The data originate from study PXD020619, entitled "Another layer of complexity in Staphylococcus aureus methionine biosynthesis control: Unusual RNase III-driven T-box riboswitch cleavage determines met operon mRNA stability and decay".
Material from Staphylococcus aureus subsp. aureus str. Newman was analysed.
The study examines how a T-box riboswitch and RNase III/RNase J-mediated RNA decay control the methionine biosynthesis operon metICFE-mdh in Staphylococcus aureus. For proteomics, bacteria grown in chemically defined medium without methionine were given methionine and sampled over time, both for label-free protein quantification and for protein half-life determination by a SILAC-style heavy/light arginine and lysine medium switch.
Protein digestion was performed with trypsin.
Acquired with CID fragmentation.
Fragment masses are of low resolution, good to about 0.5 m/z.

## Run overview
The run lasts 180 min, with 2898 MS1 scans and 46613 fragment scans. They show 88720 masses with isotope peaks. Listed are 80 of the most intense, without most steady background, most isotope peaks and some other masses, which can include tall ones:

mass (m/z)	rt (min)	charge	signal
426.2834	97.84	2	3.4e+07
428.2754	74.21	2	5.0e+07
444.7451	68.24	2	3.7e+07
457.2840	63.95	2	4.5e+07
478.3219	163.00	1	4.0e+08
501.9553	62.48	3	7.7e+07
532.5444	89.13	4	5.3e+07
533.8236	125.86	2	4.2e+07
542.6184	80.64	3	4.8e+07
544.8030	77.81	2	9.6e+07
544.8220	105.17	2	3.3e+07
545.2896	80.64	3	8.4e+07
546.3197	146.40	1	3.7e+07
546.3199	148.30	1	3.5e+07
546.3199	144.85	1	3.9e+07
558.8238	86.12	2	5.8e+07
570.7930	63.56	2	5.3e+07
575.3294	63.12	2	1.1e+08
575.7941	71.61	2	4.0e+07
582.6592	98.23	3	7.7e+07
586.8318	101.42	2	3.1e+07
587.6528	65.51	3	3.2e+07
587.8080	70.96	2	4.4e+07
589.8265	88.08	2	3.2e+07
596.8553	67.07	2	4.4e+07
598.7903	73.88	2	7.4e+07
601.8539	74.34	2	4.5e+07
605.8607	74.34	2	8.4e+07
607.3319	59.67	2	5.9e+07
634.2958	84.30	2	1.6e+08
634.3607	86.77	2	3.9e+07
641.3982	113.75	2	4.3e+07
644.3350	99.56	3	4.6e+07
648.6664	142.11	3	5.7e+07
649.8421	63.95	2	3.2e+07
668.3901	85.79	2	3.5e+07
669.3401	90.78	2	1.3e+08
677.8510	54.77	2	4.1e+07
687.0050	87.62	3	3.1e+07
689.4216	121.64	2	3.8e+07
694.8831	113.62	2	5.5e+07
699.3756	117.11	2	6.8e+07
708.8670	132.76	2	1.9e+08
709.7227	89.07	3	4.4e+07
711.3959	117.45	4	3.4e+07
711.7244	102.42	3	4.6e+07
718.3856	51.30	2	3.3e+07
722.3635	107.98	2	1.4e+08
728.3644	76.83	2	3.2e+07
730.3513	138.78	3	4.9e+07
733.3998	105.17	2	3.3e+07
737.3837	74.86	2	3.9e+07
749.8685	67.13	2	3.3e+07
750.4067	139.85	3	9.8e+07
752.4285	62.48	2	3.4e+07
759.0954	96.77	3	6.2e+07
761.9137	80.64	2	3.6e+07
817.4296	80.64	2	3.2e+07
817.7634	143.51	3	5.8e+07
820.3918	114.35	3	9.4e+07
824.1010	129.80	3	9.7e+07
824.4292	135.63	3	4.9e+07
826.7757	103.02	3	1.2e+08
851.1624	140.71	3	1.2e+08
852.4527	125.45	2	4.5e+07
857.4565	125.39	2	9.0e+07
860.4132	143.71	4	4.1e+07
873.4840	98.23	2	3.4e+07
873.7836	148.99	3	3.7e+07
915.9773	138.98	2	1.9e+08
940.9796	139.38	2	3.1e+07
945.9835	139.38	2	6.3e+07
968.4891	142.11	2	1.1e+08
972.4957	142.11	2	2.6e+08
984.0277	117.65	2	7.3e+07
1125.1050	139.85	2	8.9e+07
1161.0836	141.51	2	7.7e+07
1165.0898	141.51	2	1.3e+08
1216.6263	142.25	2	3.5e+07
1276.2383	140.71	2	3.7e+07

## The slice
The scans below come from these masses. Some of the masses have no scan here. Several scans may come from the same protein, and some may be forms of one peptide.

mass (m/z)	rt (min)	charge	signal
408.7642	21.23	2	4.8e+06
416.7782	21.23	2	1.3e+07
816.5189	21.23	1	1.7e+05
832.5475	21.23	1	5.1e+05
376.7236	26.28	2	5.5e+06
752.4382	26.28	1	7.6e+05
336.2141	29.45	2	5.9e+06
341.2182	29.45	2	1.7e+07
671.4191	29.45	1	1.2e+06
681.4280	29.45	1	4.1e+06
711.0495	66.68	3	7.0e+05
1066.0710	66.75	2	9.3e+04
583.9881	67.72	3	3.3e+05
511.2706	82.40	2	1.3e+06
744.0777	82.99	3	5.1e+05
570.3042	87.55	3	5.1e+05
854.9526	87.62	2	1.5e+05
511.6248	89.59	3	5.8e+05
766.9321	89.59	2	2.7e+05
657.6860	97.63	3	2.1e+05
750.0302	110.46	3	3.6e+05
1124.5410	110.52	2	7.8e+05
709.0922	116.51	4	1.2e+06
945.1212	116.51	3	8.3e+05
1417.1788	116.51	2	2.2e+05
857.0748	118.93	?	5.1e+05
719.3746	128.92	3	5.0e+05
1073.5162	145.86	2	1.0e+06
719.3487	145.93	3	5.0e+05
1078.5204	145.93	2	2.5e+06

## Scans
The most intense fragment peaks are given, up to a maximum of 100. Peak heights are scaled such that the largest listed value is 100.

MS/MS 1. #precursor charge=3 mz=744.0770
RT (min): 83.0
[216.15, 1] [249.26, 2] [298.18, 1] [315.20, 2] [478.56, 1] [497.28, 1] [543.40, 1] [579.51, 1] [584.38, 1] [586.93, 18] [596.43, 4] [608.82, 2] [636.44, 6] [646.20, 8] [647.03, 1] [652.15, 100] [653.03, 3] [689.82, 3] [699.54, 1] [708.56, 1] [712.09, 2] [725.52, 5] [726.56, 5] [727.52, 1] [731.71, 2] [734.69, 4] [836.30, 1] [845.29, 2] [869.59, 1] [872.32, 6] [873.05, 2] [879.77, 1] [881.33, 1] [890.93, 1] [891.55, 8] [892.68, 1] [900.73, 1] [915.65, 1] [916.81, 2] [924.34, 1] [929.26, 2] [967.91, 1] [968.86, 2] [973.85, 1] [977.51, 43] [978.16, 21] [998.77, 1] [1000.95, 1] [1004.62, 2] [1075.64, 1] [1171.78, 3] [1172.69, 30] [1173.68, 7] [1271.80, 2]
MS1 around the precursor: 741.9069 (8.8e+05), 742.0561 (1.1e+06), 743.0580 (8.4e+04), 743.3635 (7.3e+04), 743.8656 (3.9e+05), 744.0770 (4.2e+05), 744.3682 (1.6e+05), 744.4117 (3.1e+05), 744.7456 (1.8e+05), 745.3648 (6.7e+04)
Peptide: YIPLTEK(+8.01)DK(+8.01)QEMLQTIGAK(+8.01)
Reliability: 80%
Other contenders: anything else (confidence 20%)
Protein: Probable glycine dehydrogenase (decarboxylating) subunit 1 (gcvPA, P64217), if the peptide is right
Labelled peaks:
mz,ion
652.15,y17+++
872.32,y15++
977.51,y17++

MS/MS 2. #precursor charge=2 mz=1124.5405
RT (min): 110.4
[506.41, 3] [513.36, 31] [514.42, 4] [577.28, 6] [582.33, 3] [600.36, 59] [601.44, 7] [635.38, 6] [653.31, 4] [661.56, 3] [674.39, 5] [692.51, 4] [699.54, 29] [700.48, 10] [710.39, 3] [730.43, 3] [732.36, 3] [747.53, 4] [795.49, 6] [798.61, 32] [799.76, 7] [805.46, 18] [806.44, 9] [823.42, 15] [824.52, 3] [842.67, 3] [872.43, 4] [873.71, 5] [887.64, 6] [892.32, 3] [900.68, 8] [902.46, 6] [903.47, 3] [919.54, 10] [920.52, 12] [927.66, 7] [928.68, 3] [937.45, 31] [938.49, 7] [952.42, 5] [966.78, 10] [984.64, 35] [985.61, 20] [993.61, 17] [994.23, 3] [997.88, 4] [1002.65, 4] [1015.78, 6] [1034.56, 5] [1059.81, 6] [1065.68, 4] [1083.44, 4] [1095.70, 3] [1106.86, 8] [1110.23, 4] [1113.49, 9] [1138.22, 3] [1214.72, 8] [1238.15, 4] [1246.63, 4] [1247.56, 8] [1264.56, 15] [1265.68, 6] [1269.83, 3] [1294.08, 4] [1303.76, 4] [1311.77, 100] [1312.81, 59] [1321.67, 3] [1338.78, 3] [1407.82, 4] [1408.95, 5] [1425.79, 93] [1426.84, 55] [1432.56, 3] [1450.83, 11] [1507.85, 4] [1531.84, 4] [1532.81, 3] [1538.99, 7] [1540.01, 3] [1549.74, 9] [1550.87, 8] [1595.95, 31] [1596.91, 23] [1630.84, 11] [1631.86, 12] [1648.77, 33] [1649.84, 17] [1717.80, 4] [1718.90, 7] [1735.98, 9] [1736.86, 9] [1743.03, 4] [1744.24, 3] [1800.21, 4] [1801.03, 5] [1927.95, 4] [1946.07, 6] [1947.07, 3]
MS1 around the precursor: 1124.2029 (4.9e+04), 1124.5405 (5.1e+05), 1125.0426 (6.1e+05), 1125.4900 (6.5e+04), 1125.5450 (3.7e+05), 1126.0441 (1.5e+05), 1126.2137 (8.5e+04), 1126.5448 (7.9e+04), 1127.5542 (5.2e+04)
Peptide: MMGEGFGINPTEGEVVSPIAGR
Reliability: 99%
Other contenders: -
Protein: PTS system glucose-specific EIIA component (crr, Q93P61)
Labelled peaks:
mz,ion
513.36,y5
514.42,y5 iso1
582.33,y6-H2O
600.36,y6
601.44,y6 iso1
635.38,b6-H2O
653.31,b6
699.54,y7
700.48,y7 iso1
710.39,b7
795.49,a8
798.61,y8 or y16++
805.46,b8-H2O
806.44,b8-H2O iso1
823.42,b8
824.52,b8 iso1
900.68,y18++
919.54,b9-H2O
920.52,b9-NH3
927.66,y9
928.68,y9 iso1
937.45,b9
938.49,b9 iso1
984.64,y10
985.61,y10 iso1
993.61,y20++
1034.56,b10
1095.70,y11-H2O
1113.49,y11
1214.72,y12
1246.63,b12-H2O
1247.56,b12-NH3
1264.56,b12
1265.68,b12 iso1
1303.76,b13-H2O
1311.77,y13
1312.81,y13 iso1
1321.67,b13
1407.82,y14-H2O
1425.79,y14
1426.84,y14 iso1
1432.56,b14-H2O
1450.83,b14
1531.84,b15-H2O
1538.99,y15
1540.01,y15 iso1
1549.74,b15
1550.87,b15 iso1
1595.95,y16
1596.91,y16 iso1
1630.84,b16-H2O
1631.86,b16-NH3
1648.77,b16
1649.84,b16 iso1
1717.80,b17-H2O
1718.90,b17-NH3
1735.98,b17
1736.86,b17 iso1
1743.03,y17
1927.95,b19-H2O
1946.07,b19
1947.07,b19 iso1

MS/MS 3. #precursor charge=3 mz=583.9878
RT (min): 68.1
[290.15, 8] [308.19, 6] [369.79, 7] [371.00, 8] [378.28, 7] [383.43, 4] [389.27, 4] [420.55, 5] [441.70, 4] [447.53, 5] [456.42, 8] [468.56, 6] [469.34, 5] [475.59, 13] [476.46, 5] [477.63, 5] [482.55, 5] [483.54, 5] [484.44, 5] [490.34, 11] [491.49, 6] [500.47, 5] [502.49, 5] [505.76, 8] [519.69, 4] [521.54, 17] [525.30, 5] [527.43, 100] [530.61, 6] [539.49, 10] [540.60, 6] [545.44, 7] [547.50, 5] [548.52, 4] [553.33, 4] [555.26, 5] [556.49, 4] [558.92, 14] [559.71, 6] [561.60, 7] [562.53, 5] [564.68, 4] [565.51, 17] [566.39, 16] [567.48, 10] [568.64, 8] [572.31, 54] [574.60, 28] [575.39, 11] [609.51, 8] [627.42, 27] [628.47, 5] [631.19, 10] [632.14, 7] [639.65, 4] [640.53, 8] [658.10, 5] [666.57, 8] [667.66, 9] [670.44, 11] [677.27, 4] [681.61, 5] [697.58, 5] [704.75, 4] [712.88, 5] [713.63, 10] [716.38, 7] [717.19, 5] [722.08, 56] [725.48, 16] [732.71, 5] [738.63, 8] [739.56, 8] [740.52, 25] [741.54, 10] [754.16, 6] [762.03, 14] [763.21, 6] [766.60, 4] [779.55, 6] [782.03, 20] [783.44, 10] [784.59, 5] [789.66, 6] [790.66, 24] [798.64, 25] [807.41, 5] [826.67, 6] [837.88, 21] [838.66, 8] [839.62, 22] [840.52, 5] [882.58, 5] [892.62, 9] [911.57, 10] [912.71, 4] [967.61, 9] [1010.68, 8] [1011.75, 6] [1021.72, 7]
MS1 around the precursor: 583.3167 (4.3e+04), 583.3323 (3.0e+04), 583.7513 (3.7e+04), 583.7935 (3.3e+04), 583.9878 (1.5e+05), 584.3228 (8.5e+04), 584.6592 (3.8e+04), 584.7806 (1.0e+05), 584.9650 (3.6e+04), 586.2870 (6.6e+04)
Peptide: GLHYQALQVLHTYAK(+8.01)
Reliability: 99%
Other contenders: -
Protein: Probable glycine dehydrogenase (decarboxylating) subunit 1 (gcvPA, P64217)
Labelled peaks:
mz,ion
308.19,b3
371.00,y6++
389.27,y3
456.42,b8++
490.34,y4
527.43,y13+++
627.42,y5
628.47,y5 iso1
631.19,b11++
640.53,y11++
670.44,b6
722.08,y12++
740.52,y6
741.54,y6 iso1
783.44,b7
784.59,b7 iso1
790.66,y13++
798.64,b14++
839.62,y7
840.52,y7 iso1
911.57,b8
912.71,b8 iso1
967.61,y8
1010.68,b9
1011.75,b9 iso1

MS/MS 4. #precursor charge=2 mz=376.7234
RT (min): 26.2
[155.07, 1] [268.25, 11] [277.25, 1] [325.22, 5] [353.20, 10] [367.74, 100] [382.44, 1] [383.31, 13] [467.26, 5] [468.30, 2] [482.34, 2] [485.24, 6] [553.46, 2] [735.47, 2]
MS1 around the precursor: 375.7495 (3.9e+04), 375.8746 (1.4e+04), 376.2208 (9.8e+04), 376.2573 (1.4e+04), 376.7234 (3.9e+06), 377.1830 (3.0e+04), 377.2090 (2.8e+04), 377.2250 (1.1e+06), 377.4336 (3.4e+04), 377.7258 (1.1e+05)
Peptide: QAAVDLK(+8.01)
Reliability: 99%
Other contenders: -
Protein: Alkaline shock protein 23 (asp23, P0A0P8)
Labelled peaks:
mz,ion
155.07,y1
268.25,y2
353.20,b4-NH3
367.74,p-H2O++
383.31,y3
467.26,b5-H2O
482.34,y4
485.24,b5
553.46,y5

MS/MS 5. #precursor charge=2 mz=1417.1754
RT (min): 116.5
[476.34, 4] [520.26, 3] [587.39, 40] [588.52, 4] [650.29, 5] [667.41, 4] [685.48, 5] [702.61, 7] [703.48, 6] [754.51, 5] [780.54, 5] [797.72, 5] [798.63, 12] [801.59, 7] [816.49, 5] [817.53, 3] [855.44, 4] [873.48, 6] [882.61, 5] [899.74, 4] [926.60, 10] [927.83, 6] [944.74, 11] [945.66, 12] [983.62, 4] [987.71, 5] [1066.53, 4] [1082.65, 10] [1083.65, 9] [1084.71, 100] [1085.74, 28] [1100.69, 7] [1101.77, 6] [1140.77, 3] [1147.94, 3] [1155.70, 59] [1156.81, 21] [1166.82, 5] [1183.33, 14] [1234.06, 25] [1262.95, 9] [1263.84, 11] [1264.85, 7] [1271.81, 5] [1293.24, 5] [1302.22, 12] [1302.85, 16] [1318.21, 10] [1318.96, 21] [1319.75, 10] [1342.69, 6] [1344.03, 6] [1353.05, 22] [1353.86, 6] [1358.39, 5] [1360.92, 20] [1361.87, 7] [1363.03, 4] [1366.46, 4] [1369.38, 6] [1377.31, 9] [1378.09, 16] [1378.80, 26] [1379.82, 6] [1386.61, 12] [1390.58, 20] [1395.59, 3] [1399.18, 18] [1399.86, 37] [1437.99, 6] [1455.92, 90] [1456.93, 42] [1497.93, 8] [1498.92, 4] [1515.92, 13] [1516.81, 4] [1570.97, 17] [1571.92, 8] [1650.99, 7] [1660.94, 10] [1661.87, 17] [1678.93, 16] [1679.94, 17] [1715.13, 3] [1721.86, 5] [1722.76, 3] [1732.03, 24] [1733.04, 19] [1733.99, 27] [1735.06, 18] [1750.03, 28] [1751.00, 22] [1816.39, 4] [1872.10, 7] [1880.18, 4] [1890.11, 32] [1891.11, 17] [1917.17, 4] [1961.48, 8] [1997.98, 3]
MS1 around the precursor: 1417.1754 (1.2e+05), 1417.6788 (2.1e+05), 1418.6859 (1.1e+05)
Peptide: ETHTSFLGAGVYDHYAPSVVDAMISR(+10.01)
Reliability: 99%
Other contenders: -
Protein: Probable glycine dehydrogenase (decarboxylating) subunit 1 (gcvPA, P64217)
Labelled peaks:
mz,ion
587.39,y5
588.52,y5 iso1
702.61,y6
703.48,b6
798.63,b7-H2O
801.59,y7
816.49,b7
873.48,b8
882.61,y8-H2O
926.60,b9-H2O
944.74,b9
945.66,y17++
983.62,b10-H2O
987.71,y9
1082.65,b11-H2O
1084.71,y10
1085.74,y10 iso1
1100.69,b11
1101.77,b11 iso1
1155.70,y11
1156.81,y11 iso1
1183.33,y22++
1234.06,y23++
1263.84,b12
1264.85,b12 iso1
1302.22,y24++
1318.96,y12
1353.05,y25++
1378.80,b13
1379.82,b13 iso1
1437.99,y13-H2O
1455.92,y13
1456.93,y13 iso1
1497.93,b14-H2O
1498.92,b14-H2O iso1
1515.92,b14
1516.81,b14 iso1
1570.97,y14
1571.92,y14 iso1
1650.99,a15
1660.94,b15-H2O
1678.93,b15
1679.94,b15 iso1
1732.03,b16-H2O
1733.04,b16-H2O iso1
1733.99,y15
1735.06,y15 iso1
1750.03,b16
1751.00,b16 iso1
1872.10,y17-H2O
1890.11,y17
1891.11,y17 iso1

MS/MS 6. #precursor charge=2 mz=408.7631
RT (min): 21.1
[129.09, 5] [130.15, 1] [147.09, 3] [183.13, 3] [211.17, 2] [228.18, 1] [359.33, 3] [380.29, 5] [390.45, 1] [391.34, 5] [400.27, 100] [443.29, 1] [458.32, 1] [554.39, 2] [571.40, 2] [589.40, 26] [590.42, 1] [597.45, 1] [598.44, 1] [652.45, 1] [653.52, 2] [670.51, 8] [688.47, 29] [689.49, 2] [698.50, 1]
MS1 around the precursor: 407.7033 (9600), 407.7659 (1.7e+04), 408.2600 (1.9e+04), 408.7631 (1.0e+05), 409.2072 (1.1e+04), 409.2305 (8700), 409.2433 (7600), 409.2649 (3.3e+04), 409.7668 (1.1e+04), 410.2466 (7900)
Peptide: KVTELVK
Reliability: 99%
Other contenders: -
Protein: Alkaline shock protein 23 (asp23, P0A0P8)
Labelled peaks:
mz,ion
129.09,y1-H2O
147.09,y1
211.17,b2-NH3
359.33,y3
458.32,b4
554.39,b5-NH3
589.40,y5
590.42,y5 iso1
652.45,b6-H2O
653.52,b6-NH3
688.47,y6
689.49,y6 iso1

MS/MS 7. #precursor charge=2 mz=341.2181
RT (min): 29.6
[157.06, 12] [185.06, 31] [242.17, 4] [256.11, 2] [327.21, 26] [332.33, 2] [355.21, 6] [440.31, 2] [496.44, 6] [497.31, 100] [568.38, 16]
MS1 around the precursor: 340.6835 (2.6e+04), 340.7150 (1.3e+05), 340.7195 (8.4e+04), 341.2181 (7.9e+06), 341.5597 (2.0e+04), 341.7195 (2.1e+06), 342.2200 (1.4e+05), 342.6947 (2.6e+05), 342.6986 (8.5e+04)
Peptide: IAGIAAR(+10.01)
Reliability: 99%
Other contenders: -
Protein: Alkaline shock protein 23 (asp23, P0A0P8)
Labelled peaks:
mz,ion
157.06,a2
185.06,y1 or b2
242.17,b3
256.11,y2
327.21,y3
355.21,b4
440.31,y4
497.31,y5
568.38,y6

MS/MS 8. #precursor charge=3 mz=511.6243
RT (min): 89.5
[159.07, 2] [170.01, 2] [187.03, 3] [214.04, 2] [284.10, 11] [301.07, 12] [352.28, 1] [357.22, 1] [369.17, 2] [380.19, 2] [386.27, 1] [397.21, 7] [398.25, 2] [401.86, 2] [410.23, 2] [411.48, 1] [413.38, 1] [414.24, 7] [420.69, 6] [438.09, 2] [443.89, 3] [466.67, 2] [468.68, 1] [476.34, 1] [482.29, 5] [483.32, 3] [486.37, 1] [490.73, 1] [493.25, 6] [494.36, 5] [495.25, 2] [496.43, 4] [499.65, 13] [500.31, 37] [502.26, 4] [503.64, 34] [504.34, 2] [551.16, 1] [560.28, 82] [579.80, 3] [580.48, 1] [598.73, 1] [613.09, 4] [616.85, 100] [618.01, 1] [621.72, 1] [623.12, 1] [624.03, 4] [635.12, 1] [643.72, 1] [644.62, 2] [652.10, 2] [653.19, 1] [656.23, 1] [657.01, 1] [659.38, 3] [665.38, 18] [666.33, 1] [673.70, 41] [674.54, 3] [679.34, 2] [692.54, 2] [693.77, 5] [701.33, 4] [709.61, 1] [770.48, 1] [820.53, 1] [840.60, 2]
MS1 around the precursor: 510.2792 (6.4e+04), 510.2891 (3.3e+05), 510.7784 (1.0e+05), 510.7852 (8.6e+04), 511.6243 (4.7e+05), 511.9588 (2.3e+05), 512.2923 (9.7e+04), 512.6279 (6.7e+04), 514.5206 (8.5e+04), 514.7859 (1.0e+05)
Peptide: WNIIR(+10.01)PPFNVTR(+10.01)
Reliability: 99%
Other contenders: -
Protein: Histidinol-phosphate aminotransferase (hisC, A6QF32)
Labelled peaks:
mz,ion
284.10,b2-NH3
301.07,b2
414.24,b3
499.65,y4
503.64,y8++
560.28,y9++
616.85,y10++
673.70,y11++

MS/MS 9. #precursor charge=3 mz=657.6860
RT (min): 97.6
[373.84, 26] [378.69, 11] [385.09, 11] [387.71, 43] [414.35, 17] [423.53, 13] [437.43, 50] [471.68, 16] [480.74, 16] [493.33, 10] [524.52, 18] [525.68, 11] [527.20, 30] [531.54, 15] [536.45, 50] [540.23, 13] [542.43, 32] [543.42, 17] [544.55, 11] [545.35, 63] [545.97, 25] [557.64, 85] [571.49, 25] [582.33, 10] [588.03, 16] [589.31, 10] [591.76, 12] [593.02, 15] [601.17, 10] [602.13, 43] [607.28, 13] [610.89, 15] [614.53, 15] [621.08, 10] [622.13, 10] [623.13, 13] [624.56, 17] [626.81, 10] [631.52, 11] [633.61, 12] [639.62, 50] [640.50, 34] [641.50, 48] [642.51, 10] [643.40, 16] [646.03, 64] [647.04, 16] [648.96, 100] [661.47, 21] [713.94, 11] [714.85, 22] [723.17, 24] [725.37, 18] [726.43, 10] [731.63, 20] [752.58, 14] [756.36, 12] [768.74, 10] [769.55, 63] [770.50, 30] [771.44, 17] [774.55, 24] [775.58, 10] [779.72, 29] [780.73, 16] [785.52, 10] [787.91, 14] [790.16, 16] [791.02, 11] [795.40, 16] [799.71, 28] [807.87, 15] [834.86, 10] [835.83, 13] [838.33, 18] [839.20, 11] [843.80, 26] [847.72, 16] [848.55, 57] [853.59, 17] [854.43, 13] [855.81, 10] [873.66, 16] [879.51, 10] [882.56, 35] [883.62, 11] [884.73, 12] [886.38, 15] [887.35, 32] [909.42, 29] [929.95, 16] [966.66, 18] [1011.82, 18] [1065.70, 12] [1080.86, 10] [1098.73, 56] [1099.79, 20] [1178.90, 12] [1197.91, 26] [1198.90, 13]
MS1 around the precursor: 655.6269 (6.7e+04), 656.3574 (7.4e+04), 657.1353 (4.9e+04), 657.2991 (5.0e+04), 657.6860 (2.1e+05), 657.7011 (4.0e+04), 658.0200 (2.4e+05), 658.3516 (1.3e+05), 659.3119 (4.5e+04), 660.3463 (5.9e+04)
Peptide: ELR(+10.01)DHIVSEIQNLQMK(+8.01)
Reliability: 99%
Other contenders: -
Protein: DNA repair protein RecN (recN, A0A0H3KCW4)
Labelled peaks:
mz,ion
414.35,y3
437.43,b7++
536.45,b9-H2O++
545.35,b9++
602.13,b10++
641.50,y5
642.51,y5 iso1
643.40,b5-H2O
661.47,b5
723.17,b12++
769.55,y6
770.50,y6 iso1
774.55,b6
775.58,b6 iso1
779.72,b13++
843.80,b14++
873.66,b7
882.56,y7
883.62,y7 iso1
1098.73,y9
1099.79,y9 iso1

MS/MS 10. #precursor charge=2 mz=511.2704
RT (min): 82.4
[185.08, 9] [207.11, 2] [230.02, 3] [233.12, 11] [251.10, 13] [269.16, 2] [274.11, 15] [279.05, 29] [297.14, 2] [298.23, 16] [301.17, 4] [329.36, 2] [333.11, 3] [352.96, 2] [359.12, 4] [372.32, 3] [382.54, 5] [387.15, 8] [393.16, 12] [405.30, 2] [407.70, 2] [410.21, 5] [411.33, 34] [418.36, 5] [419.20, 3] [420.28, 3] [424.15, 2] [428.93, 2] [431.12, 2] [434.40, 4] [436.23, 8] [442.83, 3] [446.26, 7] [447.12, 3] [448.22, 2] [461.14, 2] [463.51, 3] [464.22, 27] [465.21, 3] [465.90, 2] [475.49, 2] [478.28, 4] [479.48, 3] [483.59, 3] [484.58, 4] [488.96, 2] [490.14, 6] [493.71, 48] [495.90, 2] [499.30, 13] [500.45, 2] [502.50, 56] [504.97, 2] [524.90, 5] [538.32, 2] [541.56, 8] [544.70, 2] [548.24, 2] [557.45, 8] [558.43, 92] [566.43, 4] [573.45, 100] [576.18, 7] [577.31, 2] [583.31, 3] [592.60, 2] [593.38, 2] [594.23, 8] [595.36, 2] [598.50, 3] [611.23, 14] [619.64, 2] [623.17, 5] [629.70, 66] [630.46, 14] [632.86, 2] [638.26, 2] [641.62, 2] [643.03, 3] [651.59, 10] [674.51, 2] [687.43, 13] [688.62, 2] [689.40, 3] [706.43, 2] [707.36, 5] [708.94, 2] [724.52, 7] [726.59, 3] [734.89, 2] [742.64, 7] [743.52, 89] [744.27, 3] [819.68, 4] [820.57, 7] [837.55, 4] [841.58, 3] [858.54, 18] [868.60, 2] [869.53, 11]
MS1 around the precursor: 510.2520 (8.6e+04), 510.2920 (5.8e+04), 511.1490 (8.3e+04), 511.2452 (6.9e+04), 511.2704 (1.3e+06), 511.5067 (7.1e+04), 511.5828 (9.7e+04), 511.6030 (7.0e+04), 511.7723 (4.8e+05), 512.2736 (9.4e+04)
Peptide: YDNAFLLR(+10.01)
Reliability: 99%
Other contenders: -
Protein: Histidinol-phosphate aminotransferase (hisC, A6QF32)
Labelled peaks:
mz,ion
185.08,y1
251.10,a2
279.05,b2
298.23,y2
393.16,b3
411.33,y3
436.23,a4
446.26,b4-H2O
464.22,b4
465.21,b4 iso1
502.50,p-H2O++
558.43,y4
594.23,b5-NH3
595.36,b5-NH3 iso1
611.23,b5
706.43,b6-H2O
707.36,b6-NH3
743.52,y6
858.54,y7

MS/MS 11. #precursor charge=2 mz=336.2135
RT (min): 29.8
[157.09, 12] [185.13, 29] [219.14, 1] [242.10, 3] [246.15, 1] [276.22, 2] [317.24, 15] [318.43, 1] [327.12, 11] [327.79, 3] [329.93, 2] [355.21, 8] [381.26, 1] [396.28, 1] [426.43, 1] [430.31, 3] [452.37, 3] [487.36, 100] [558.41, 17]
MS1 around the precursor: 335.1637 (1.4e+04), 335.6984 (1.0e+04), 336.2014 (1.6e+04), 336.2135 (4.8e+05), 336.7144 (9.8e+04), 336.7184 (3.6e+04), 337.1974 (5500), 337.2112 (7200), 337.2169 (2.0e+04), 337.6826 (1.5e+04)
Compared with scan 7, this peptide measures about 10.01 Da lighter. Shared peaks include that scan's b3 and b4. Shifted by that mass: scan 7's y2 to 246.15, y3 to 317.24, y4 to 430.31, y5 to 487.36, y6 to 558.41.
Peptide: IAGIAAR
Reliability: 99%
Other contenders: -
Protein: Alkaline shock protein 23 (asp23, P0A0P8)
Labelled peaks:
mz,ion
157.09,y1-H2O or a2
185.13,b2
242.10,b3
246.15,y2
317.24,y3
327.12,p-H2O++
355.21,b4
430.31,y4
487.36,y5
558.41,y6

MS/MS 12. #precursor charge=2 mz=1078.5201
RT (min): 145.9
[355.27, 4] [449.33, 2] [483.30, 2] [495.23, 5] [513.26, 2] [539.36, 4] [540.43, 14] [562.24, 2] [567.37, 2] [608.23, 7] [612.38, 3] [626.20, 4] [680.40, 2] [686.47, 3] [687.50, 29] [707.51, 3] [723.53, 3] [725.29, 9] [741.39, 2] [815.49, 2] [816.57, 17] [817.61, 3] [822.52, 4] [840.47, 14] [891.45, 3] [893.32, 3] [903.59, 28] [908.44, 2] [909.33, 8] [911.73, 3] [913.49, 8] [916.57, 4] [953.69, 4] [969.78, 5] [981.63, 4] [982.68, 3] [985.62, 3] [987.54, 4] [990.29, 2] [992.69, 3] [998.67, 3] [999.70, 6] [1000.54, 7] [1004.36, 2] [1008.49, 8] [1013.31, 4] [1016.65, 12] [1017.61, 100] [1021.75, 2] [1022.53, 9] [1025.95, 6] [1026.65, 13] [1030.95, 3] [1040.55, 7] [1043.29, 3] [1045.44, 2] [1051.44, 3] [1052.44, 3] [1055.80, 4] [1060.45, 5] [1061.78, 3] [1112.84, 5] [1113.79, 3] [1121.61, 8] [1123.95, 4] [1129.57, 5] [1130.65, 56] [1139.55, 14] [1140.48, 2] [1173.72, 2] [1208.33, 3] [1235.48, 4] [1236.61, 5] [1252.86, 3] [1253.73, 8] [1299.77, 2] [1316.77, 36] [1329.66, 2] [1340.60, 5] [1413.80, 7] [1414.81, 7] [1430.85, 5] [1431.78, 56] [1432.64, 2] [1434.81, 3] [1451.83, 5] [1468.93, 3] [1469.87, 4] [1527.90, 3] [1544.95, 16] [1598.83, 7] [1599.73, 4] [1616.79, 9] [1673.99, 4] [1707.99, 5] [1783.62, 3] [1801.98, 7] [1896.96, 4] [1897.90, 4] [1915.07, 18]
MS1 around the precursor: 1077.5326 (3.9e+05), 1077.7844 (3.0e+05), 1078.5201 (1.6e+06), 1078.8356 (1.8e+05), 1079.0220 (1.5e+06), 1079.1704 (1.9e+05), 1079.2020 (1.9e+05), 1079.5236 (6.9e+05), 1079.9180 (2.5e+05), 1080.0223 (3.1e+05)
Peptide: VSFDYIDWINSEFGQIGR(+10.01)
Reliability: 99%
Other contenders: -
Protein: Uncharacterized protein (NWMN_0229, A0A0H3K5X4)
Labelled peaks:
mz,ion
355.27,y3
449.33,b4
483.30,y4
540.43,y5
612.38,b5
687.50,y6
725.29,b6
816.57,y7
817.61,y7 iso1
822.52,b7-H2O
840.47,b7
903.59,y8
985.62,y16++
999.70,y9-H2O
1000.54,y9-NH3
1008.49,b8-H2O
1017.61,y9
1026.65,b8
1121.61,b9-H2O
1130.65,y10
1139.55,b9
1140.48,b9 iso1
1236.61,b10-NH3
1253.73,b10
1299.77,y11-NH3
1316.77,y11
1413.80,y12-H2O
1414.81,y12-NH3
1431.78,y12
1432.64,y12 iso1
1451.83,b12-H2O
1469.87,b12
1527.90,y13-NH3
1544.95,y13
1598.83,b13-H2O
1616.79,b13
1673.99,b14
1707.99,y14
1801.98,b15
1896.96,b16-H2O
1915.07,b16

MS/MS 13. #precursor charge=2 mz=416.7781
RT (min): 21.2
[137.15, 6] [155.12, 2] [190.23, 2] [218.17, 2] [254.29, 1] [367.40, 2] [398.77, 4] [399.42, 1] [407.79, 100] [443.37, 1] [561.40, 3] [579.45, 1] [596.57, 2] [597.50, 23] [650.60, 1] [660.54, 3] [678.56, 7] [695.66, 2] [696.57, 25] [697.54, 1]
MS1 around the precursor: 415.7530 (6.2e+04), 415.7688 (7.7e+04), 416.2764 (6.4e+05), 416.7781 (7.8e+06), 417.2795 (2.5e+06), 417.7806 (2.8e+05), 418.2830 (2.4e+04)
Peptide: K(+8.01)VTELVK(+8.01)
Reliability: 99%
Other contenders: -
Protein: Alkaline shock protein 23 (asp23, P0A0P8)
Labelled peaks:
mz,ion
137.15,y1-H2O
254.29,y2
367.40,y3
407.79,p-H2O++
561.40,b5-H2O
597.50,y5
660.54,b6-H2O
696.57,y6
697.54,y6 iso1

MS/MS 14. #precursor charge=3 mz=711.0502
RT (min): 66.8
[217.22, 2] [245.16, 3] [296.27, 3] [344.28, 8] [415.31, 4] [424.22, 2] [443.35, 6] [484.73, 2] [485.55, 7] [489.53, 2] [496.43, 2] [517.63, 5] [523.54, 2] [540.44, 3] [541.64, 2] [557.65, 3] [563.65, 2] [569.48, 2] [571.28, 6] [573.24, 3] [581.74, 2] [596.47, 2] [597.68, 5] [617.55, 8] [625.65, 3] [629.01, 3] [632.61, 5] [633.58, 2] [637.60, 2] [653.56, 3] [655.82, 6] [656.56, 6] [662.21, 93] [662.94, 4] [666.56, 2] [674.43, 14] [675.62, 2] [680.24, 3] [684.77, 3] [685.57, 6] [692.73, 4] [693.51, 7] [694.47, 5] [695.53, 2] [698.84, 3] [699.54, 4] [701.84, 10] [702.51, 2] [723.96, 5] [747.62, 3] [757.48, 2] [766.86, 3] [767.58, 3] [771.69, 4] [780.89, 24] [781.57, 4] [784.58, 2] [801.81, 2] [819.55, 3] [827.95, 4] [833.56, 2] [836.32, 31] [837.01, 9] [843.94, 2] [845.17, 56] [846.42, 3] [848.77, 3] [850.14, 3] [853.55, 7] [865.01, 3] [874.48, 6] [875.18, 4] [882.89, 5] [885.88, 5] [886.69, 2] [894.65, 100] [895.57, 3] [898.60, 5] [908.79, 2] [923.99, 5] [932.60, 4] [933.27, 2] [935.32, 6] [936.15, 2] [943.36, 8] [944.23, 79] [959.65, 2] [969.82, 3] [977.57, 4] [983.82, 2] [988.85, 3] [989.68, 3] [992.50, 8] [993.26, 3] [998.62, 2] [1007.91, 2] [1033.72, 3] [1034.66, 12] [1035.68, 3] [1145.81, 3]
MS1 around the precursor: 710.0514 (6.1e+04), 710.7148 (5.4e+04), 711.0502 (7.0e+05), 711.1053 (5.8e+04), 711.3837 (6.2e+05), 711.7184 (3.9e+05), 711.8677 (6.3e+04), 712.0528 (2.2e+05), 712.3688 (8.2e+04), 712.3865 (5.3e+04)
Peptide: FPVVQNVNAQGETDK(+8.01)EVIK(+8.01)
Reliability: 99%
Other contenders: -
Protein: Malonyl CoA-acyl carrier protein transacylase (fabD, Q93QD4)
Labelled peaks:
mz,ion
217.22,a2
245.16,b2
344.28,b3
443.35,b4
496.43,y4
662.21,y18+++
674.43,y12++
747.62,y6
780.89,y14++
784.58,b7
845.17,y15++
894.65,y16++
898.60,b8
944.23,y17++
959.65,y8-H2O
977.57,y8
1034.66,y9
1035.68,y9 iso1

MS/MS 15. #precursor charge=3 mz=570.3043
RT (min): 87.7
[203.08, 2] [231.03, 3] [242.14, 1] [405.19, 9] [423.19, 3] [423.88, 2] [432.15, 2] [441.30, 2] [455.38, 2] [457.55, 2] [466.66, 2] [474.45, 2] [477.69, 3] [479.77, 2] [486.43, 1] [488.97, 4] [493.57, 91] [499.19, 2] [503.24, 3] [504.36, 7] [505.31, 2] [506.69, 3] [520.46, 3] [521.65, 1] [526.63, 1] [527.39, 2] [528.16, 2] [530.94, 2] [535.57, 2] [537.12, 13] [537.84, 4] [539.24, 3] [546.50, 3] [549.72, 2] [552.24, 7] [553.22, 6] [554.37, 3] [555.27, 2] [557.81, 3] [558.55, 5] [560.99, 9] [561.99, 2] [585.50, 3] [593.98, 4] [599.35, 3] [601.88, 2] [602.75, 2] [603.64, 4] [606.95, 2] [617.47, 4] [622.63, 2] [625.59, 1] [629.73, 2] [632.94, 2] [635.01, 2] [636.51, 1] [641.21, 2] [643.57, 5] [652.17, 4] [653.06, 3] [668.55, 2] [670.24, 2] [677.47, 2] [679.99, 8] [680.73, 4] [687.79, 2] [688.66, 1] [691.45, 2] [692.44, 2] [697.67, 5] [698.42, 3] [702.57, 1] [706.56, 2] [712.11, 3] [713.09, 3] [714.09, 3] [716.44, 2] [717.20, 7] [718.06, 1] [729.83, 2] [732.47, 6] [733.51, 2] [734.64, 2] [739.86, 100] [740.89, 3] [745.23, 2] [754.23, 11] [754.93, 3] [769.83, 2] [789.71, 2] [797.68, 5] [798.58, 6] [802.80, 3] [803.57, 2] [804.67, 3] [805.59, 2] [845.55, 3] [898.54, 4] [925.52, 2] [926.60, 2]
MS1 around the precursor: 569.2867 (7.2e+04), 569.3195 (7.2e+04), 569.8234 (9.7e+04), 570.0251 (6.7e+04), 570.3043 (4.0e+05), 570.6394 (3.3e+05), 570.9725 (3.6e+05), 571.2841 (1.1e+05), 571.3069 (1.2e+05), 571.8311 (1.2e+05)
Peptide: VMPLAVSGPFHSSLMK(+8.01)
Reliability: 99%
Other contenders: -
Protein: Malonyl CoA-acyl carrier protein transacylase (fabD, Q93QD4)
Labelled peaks:
mz,ion
203.08,a2
231.03,b2
441.30,b4
493.57,y14+++
698.42,b7
739.86,y14++

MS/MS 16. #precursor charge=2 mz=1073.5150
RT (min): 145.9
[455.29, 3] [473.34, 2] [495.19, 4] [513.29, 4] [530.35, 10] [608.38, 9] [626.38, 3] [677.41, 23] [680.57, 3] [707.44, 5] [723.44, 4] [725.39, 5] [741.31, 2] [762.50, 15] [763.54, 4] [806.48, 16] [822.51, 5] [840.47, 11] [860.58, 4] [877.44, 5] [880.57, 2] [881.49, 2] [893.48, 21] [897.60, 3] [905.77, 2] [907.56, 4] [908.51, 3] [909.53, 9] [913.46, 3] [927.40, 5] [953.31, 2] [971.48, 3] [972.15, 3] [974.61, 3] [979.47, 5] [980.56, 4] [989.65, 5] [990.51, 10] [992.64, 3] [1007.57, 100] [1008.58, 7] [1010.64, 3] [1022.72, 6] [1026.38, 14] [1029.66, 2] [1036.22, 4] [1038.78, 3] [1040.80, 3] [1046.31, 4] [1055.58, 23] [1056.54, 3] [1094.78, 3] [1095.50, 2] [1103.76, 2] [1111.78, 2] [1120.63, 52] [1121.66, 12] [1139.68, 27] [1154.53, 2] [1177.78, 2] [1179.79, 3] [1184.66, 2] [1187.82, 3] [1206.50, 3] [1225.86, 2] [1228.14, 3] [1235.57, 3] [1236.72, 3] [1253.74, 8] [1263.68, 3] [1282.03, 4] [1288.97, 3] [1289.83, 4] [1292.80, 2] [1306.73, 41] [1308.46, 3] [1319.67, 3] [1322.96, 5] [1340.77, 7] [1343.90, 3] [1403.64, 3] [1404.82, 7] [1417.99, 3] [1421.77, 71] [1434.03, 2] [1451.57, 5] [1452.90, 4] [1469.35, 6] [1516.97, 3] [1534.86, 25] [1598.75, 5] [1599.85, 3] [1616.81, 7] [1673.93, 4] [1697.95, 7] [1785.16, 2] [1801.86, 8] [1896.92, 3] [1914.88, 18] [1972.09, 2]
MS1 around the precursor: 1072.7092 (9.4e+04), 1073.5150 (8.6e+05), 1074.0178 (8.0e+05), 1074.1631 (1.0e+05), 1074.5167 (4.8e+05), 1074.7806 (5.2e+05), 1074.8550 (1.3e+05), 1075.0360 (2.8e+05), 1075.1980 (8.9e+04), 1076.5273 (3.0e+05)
Against scan 12, the neutral mass is about 10.01 Da lighter. Shared peaks include that scan's b7, b8, b9, b10, b13, b14, b15 and b16. Shifted by that mass: scan 12's y4 to 473.34, y5 to 530.35, y6 to 677.41, y7 to 806.48, y8 to 893.48.
Peptide: VSFDYIDWINSEFGQIGR
Reliability: 99%
Other contenders: -
Protein: Uncharacterized protein (NWMN_0229, A0A0H3K5X4)
Labelled peaks:
mz,ion
455.29,y4-H2O
473.34,y4
513.29,y5-NH3
530.35,y5
677.41,y6
707.44,b6-H2O
725.39,b6
806.48,y7
822.51,b7-H2O
840.47,b7
893.48,y8
990.51,y9-NH3
1007.57,y9
1026.38,b8
1120.63,y10
1121.66,y10 iso1
1139.68,b9
1235.57,b10-H2O
1236.72,b10-NH3
1253.74,b10
1306.73,y11
1340.77,b11
1404.82,y12-NH3
1421.77,y12
1534.86,y13
1598.75,b13-H2O
1616.81,b13
1673.93,b14
1697.95,y14
1801.86,b15
1896.92,b16-H2O
1914.88,b16
1972.09,b17

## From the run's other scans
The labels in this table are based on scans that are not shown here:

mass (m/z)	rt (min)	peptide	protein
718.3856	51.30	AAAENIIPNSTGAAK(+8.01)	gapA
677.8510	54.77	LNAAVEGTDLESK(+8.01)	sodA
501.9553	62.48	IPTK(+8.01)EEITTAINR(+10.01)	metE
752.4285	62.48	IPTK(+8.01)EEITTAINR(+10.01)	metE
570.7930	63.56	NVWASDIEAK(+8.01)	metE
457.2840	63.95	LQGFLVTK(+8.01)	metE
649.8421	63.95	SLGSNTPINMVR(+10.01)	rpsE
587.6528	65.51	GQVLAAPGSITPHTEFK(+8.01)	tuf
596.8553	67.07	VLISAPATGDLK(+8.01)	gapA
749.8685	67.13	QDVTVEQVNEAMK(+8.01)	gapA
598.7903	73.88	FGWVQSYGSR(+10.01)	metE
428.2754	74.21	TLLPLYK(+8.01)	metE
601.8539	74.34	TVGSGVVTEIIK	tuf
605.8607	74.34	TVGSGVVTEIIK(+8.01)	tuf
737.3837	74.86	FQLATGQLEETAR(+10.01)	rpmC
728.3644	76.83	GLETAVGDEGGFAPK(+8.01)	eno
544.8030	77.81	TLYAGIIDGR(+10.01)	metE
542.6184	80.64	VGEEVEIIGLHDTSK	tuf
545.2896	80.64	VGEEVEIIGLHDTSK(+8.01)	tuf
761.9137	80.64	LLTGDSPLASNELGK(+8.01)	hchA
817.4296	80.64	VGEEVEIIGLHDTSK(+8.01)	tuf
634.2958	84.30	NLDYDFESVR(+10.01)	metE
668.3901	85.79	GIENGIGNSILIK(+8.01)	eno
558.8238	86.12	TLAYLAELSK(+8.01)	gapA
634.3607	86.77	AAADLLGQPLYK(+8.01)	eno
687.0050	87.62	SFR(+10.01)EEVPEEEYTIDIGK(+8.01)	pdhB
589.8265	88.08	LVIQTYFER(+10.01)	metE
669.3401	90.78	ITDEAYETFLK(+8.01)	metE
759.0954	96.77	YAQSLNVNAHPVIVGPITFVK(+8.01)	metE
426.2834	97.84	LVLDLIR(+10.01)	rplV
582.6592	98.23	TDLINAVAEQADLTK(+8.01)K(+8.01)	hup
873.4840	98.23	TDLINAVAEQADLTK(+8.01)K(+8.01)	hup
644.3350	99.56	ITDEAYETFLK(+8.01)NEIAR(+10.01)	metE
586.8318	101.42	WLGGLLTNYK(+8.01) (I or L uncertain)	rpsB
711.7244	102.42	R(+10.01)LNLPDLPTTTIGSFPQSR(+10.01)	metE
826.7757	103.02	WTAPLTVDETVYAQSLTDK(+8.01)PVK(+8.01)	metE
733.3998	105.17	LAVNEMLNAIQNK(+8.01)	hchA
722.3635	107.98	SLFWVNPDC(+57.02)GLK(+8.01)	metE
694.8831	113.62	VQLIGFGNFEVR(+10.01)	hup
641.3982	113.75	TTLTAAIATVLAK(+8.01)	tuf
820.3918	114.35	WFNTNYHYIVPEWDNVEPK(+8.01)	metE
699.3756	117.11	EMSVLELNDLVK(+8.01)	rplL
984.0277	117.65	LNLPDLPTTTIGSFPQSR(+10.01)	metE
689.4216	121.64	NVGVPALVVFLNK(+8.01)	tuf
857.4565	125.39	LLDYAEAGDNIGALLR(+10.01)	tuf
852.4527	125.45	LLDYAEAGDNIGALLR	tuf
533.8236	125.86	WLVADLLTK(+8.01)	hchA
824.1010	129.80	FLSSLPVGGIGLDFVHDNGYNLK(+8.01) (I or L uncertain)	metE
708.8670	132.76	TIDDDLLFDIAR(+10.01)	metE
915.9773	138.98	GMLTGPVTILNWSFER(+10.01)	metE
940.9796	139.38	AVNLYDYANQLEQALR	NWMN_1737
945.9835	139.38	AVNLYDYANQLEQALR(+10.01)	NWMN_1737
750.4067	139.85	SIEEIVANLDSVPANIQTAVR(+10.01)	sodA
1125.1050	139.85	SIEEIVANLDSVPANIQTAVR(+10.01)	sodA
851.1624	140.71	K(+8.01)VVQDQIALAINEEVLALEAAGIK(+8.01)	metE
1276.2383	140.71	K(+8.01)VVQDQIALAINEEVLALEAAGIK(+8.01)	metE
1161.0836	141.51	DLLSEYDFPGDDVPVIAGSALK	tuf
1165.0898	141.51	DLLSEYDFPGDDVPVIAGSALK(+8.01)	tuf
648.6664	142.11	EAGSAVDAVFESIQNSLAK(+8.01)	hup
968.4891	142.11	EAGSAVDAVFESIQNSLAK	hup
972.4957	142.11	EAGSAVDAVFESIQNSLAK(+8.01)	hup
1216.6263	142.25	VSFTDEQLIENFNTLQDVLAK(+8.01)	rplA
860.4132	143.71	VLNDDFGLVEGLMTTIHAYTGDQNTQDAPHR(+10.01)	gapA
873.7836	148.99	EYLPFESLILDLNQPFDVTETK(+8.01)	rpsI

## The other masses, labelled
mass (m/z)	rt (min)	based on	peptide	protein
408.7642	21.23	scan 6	KVTELVK	asp23
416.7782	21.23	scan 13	K(+8.01)VTELVK(+8.01)	asp23
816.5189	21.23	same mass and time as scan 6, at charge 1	KVTELVK	asp23
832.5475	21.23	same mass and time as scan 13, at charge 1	K(+8.01)VTELVK(+8.01)	asp23
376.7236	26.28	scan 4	QAAVDLK(+8.01)	asp23
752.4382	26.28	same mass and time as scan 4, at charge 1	QAAVDLK(+8.01)	asp23
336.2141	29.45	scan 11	IAGIAAR	asp23
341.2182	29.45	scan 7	IAGIAAR(+10.01)	asp23
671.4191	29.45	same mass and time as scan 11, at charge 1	IAGIAAR	asp23
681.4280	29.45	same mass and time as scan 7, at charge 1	IAGIAAR(+10.01)	asp23
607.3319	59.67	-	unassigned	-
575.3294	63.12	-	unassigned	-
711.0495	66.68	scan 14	FPVVQNVNAQGETDK(+8.01)EVIK(+8.01)	fabD
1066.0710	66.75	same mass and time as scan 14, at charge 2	FPVVQNVNAQGETDK(+8.01)EVIK(+8.01)	fabD
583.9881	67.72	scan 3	GLHYQALQVLHTYAK(+8.01)	gcvPA
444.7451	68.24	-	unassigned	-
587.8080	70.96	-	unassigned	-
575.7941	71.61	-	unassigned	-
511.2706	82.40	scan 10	YDNAFLLR(+10.01)	hisC
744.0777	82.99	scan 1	YIPLTEK(+8.01)DK(+8.01)QEMLQTIGAK(+8.01) (uncertain)	gcvPA, if the peptide is right
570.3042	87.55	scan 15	VMPLAVSGPFHSSLMK(+8.01)	fabD
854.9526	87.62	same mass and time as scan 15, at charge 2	VMPLAVSGPFHSSLMK(+8.01)	fabD
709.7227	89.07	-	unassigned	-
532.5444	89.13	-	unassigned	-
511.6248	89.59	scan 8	WNIIR(+10.01)PPFNVTR(+10.01)	hisC
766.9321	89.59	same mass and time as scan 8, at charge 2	WNIIR(+10.01)PPFNVTR(+10.01)	hisC
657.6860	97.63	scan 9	ELR(+10.01)DHIVSEIQNLQMK(+8.01)	recN
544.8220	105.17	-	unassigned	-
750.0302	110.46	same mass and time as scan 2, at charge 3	MMGEGFGINPTEGEVVSPIAGR	crr
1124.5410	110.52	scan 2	MMGEGFGINPTEGEVVSPIAGR	crr
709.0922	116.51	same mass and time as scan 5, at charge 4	ETHTSFLGAGVYDHYAPSVVDAMISR(+10.01)	gcvPA
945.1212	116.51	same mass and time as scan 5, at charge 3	ETHTSFLGAGVYDHYAPSVVDAMISR(+10.01)	gcvPA
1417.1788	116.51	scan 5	ETHTSFLGAGVYDHYAPSVVDAMISR(+10.01)	gcvPA
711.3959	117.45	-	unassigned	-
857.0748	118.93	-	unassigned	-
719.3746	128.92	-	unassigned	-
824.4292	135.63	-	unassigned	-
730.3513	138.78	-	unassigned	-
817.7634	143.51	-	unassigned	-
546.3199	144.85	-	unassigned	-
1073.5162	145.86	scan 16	VSFDYIDWINSEFGQIGR	Uncharacterized protein (A0A0H3K5X4)
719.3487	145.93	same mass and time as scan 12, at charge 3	VSFDYIDWINSEFGQIGR(+10.01)	Uncharacterized protein (A0A0H3K5X4)
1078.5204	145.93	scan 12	VSFDYIDWINSEFGQIGR(+10.01)	Uncharacterized protein (A0A0H3K5X4)
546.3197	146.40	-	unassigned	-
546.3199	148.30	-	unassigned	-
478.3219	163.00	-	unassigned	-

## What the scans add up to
- Scans 3 and 5: 2 peptides of Probable glycine dehydrogenase (decarboxylating) subunit 1 (gcvPA, P64217). These scans cover residues 68-93 and 163-177 of its 448 residues. Scan 1 may belong here too.
- Scans 4, 6, 7, 11 and 13: 3 peptides of Alkaline shock protein 23 (asp23, P0A0P8). These scans cover residues 52-58, 96-102 and 117-123 of its 169 residues.
- Scans 8 and 10: 2 peptides of Histidinol-phosphate aminotransferase (hisC, A6QF32). These scans cover residues 210-217 and 243-254 of its 352 residues.
- Scans 14 and 15: 2 peptides of Malonyl CoA-acyl carrier protein transacylase (fabD, Q93QD4). These scans cover residues 189-204 and 224-242 of its 308 residues.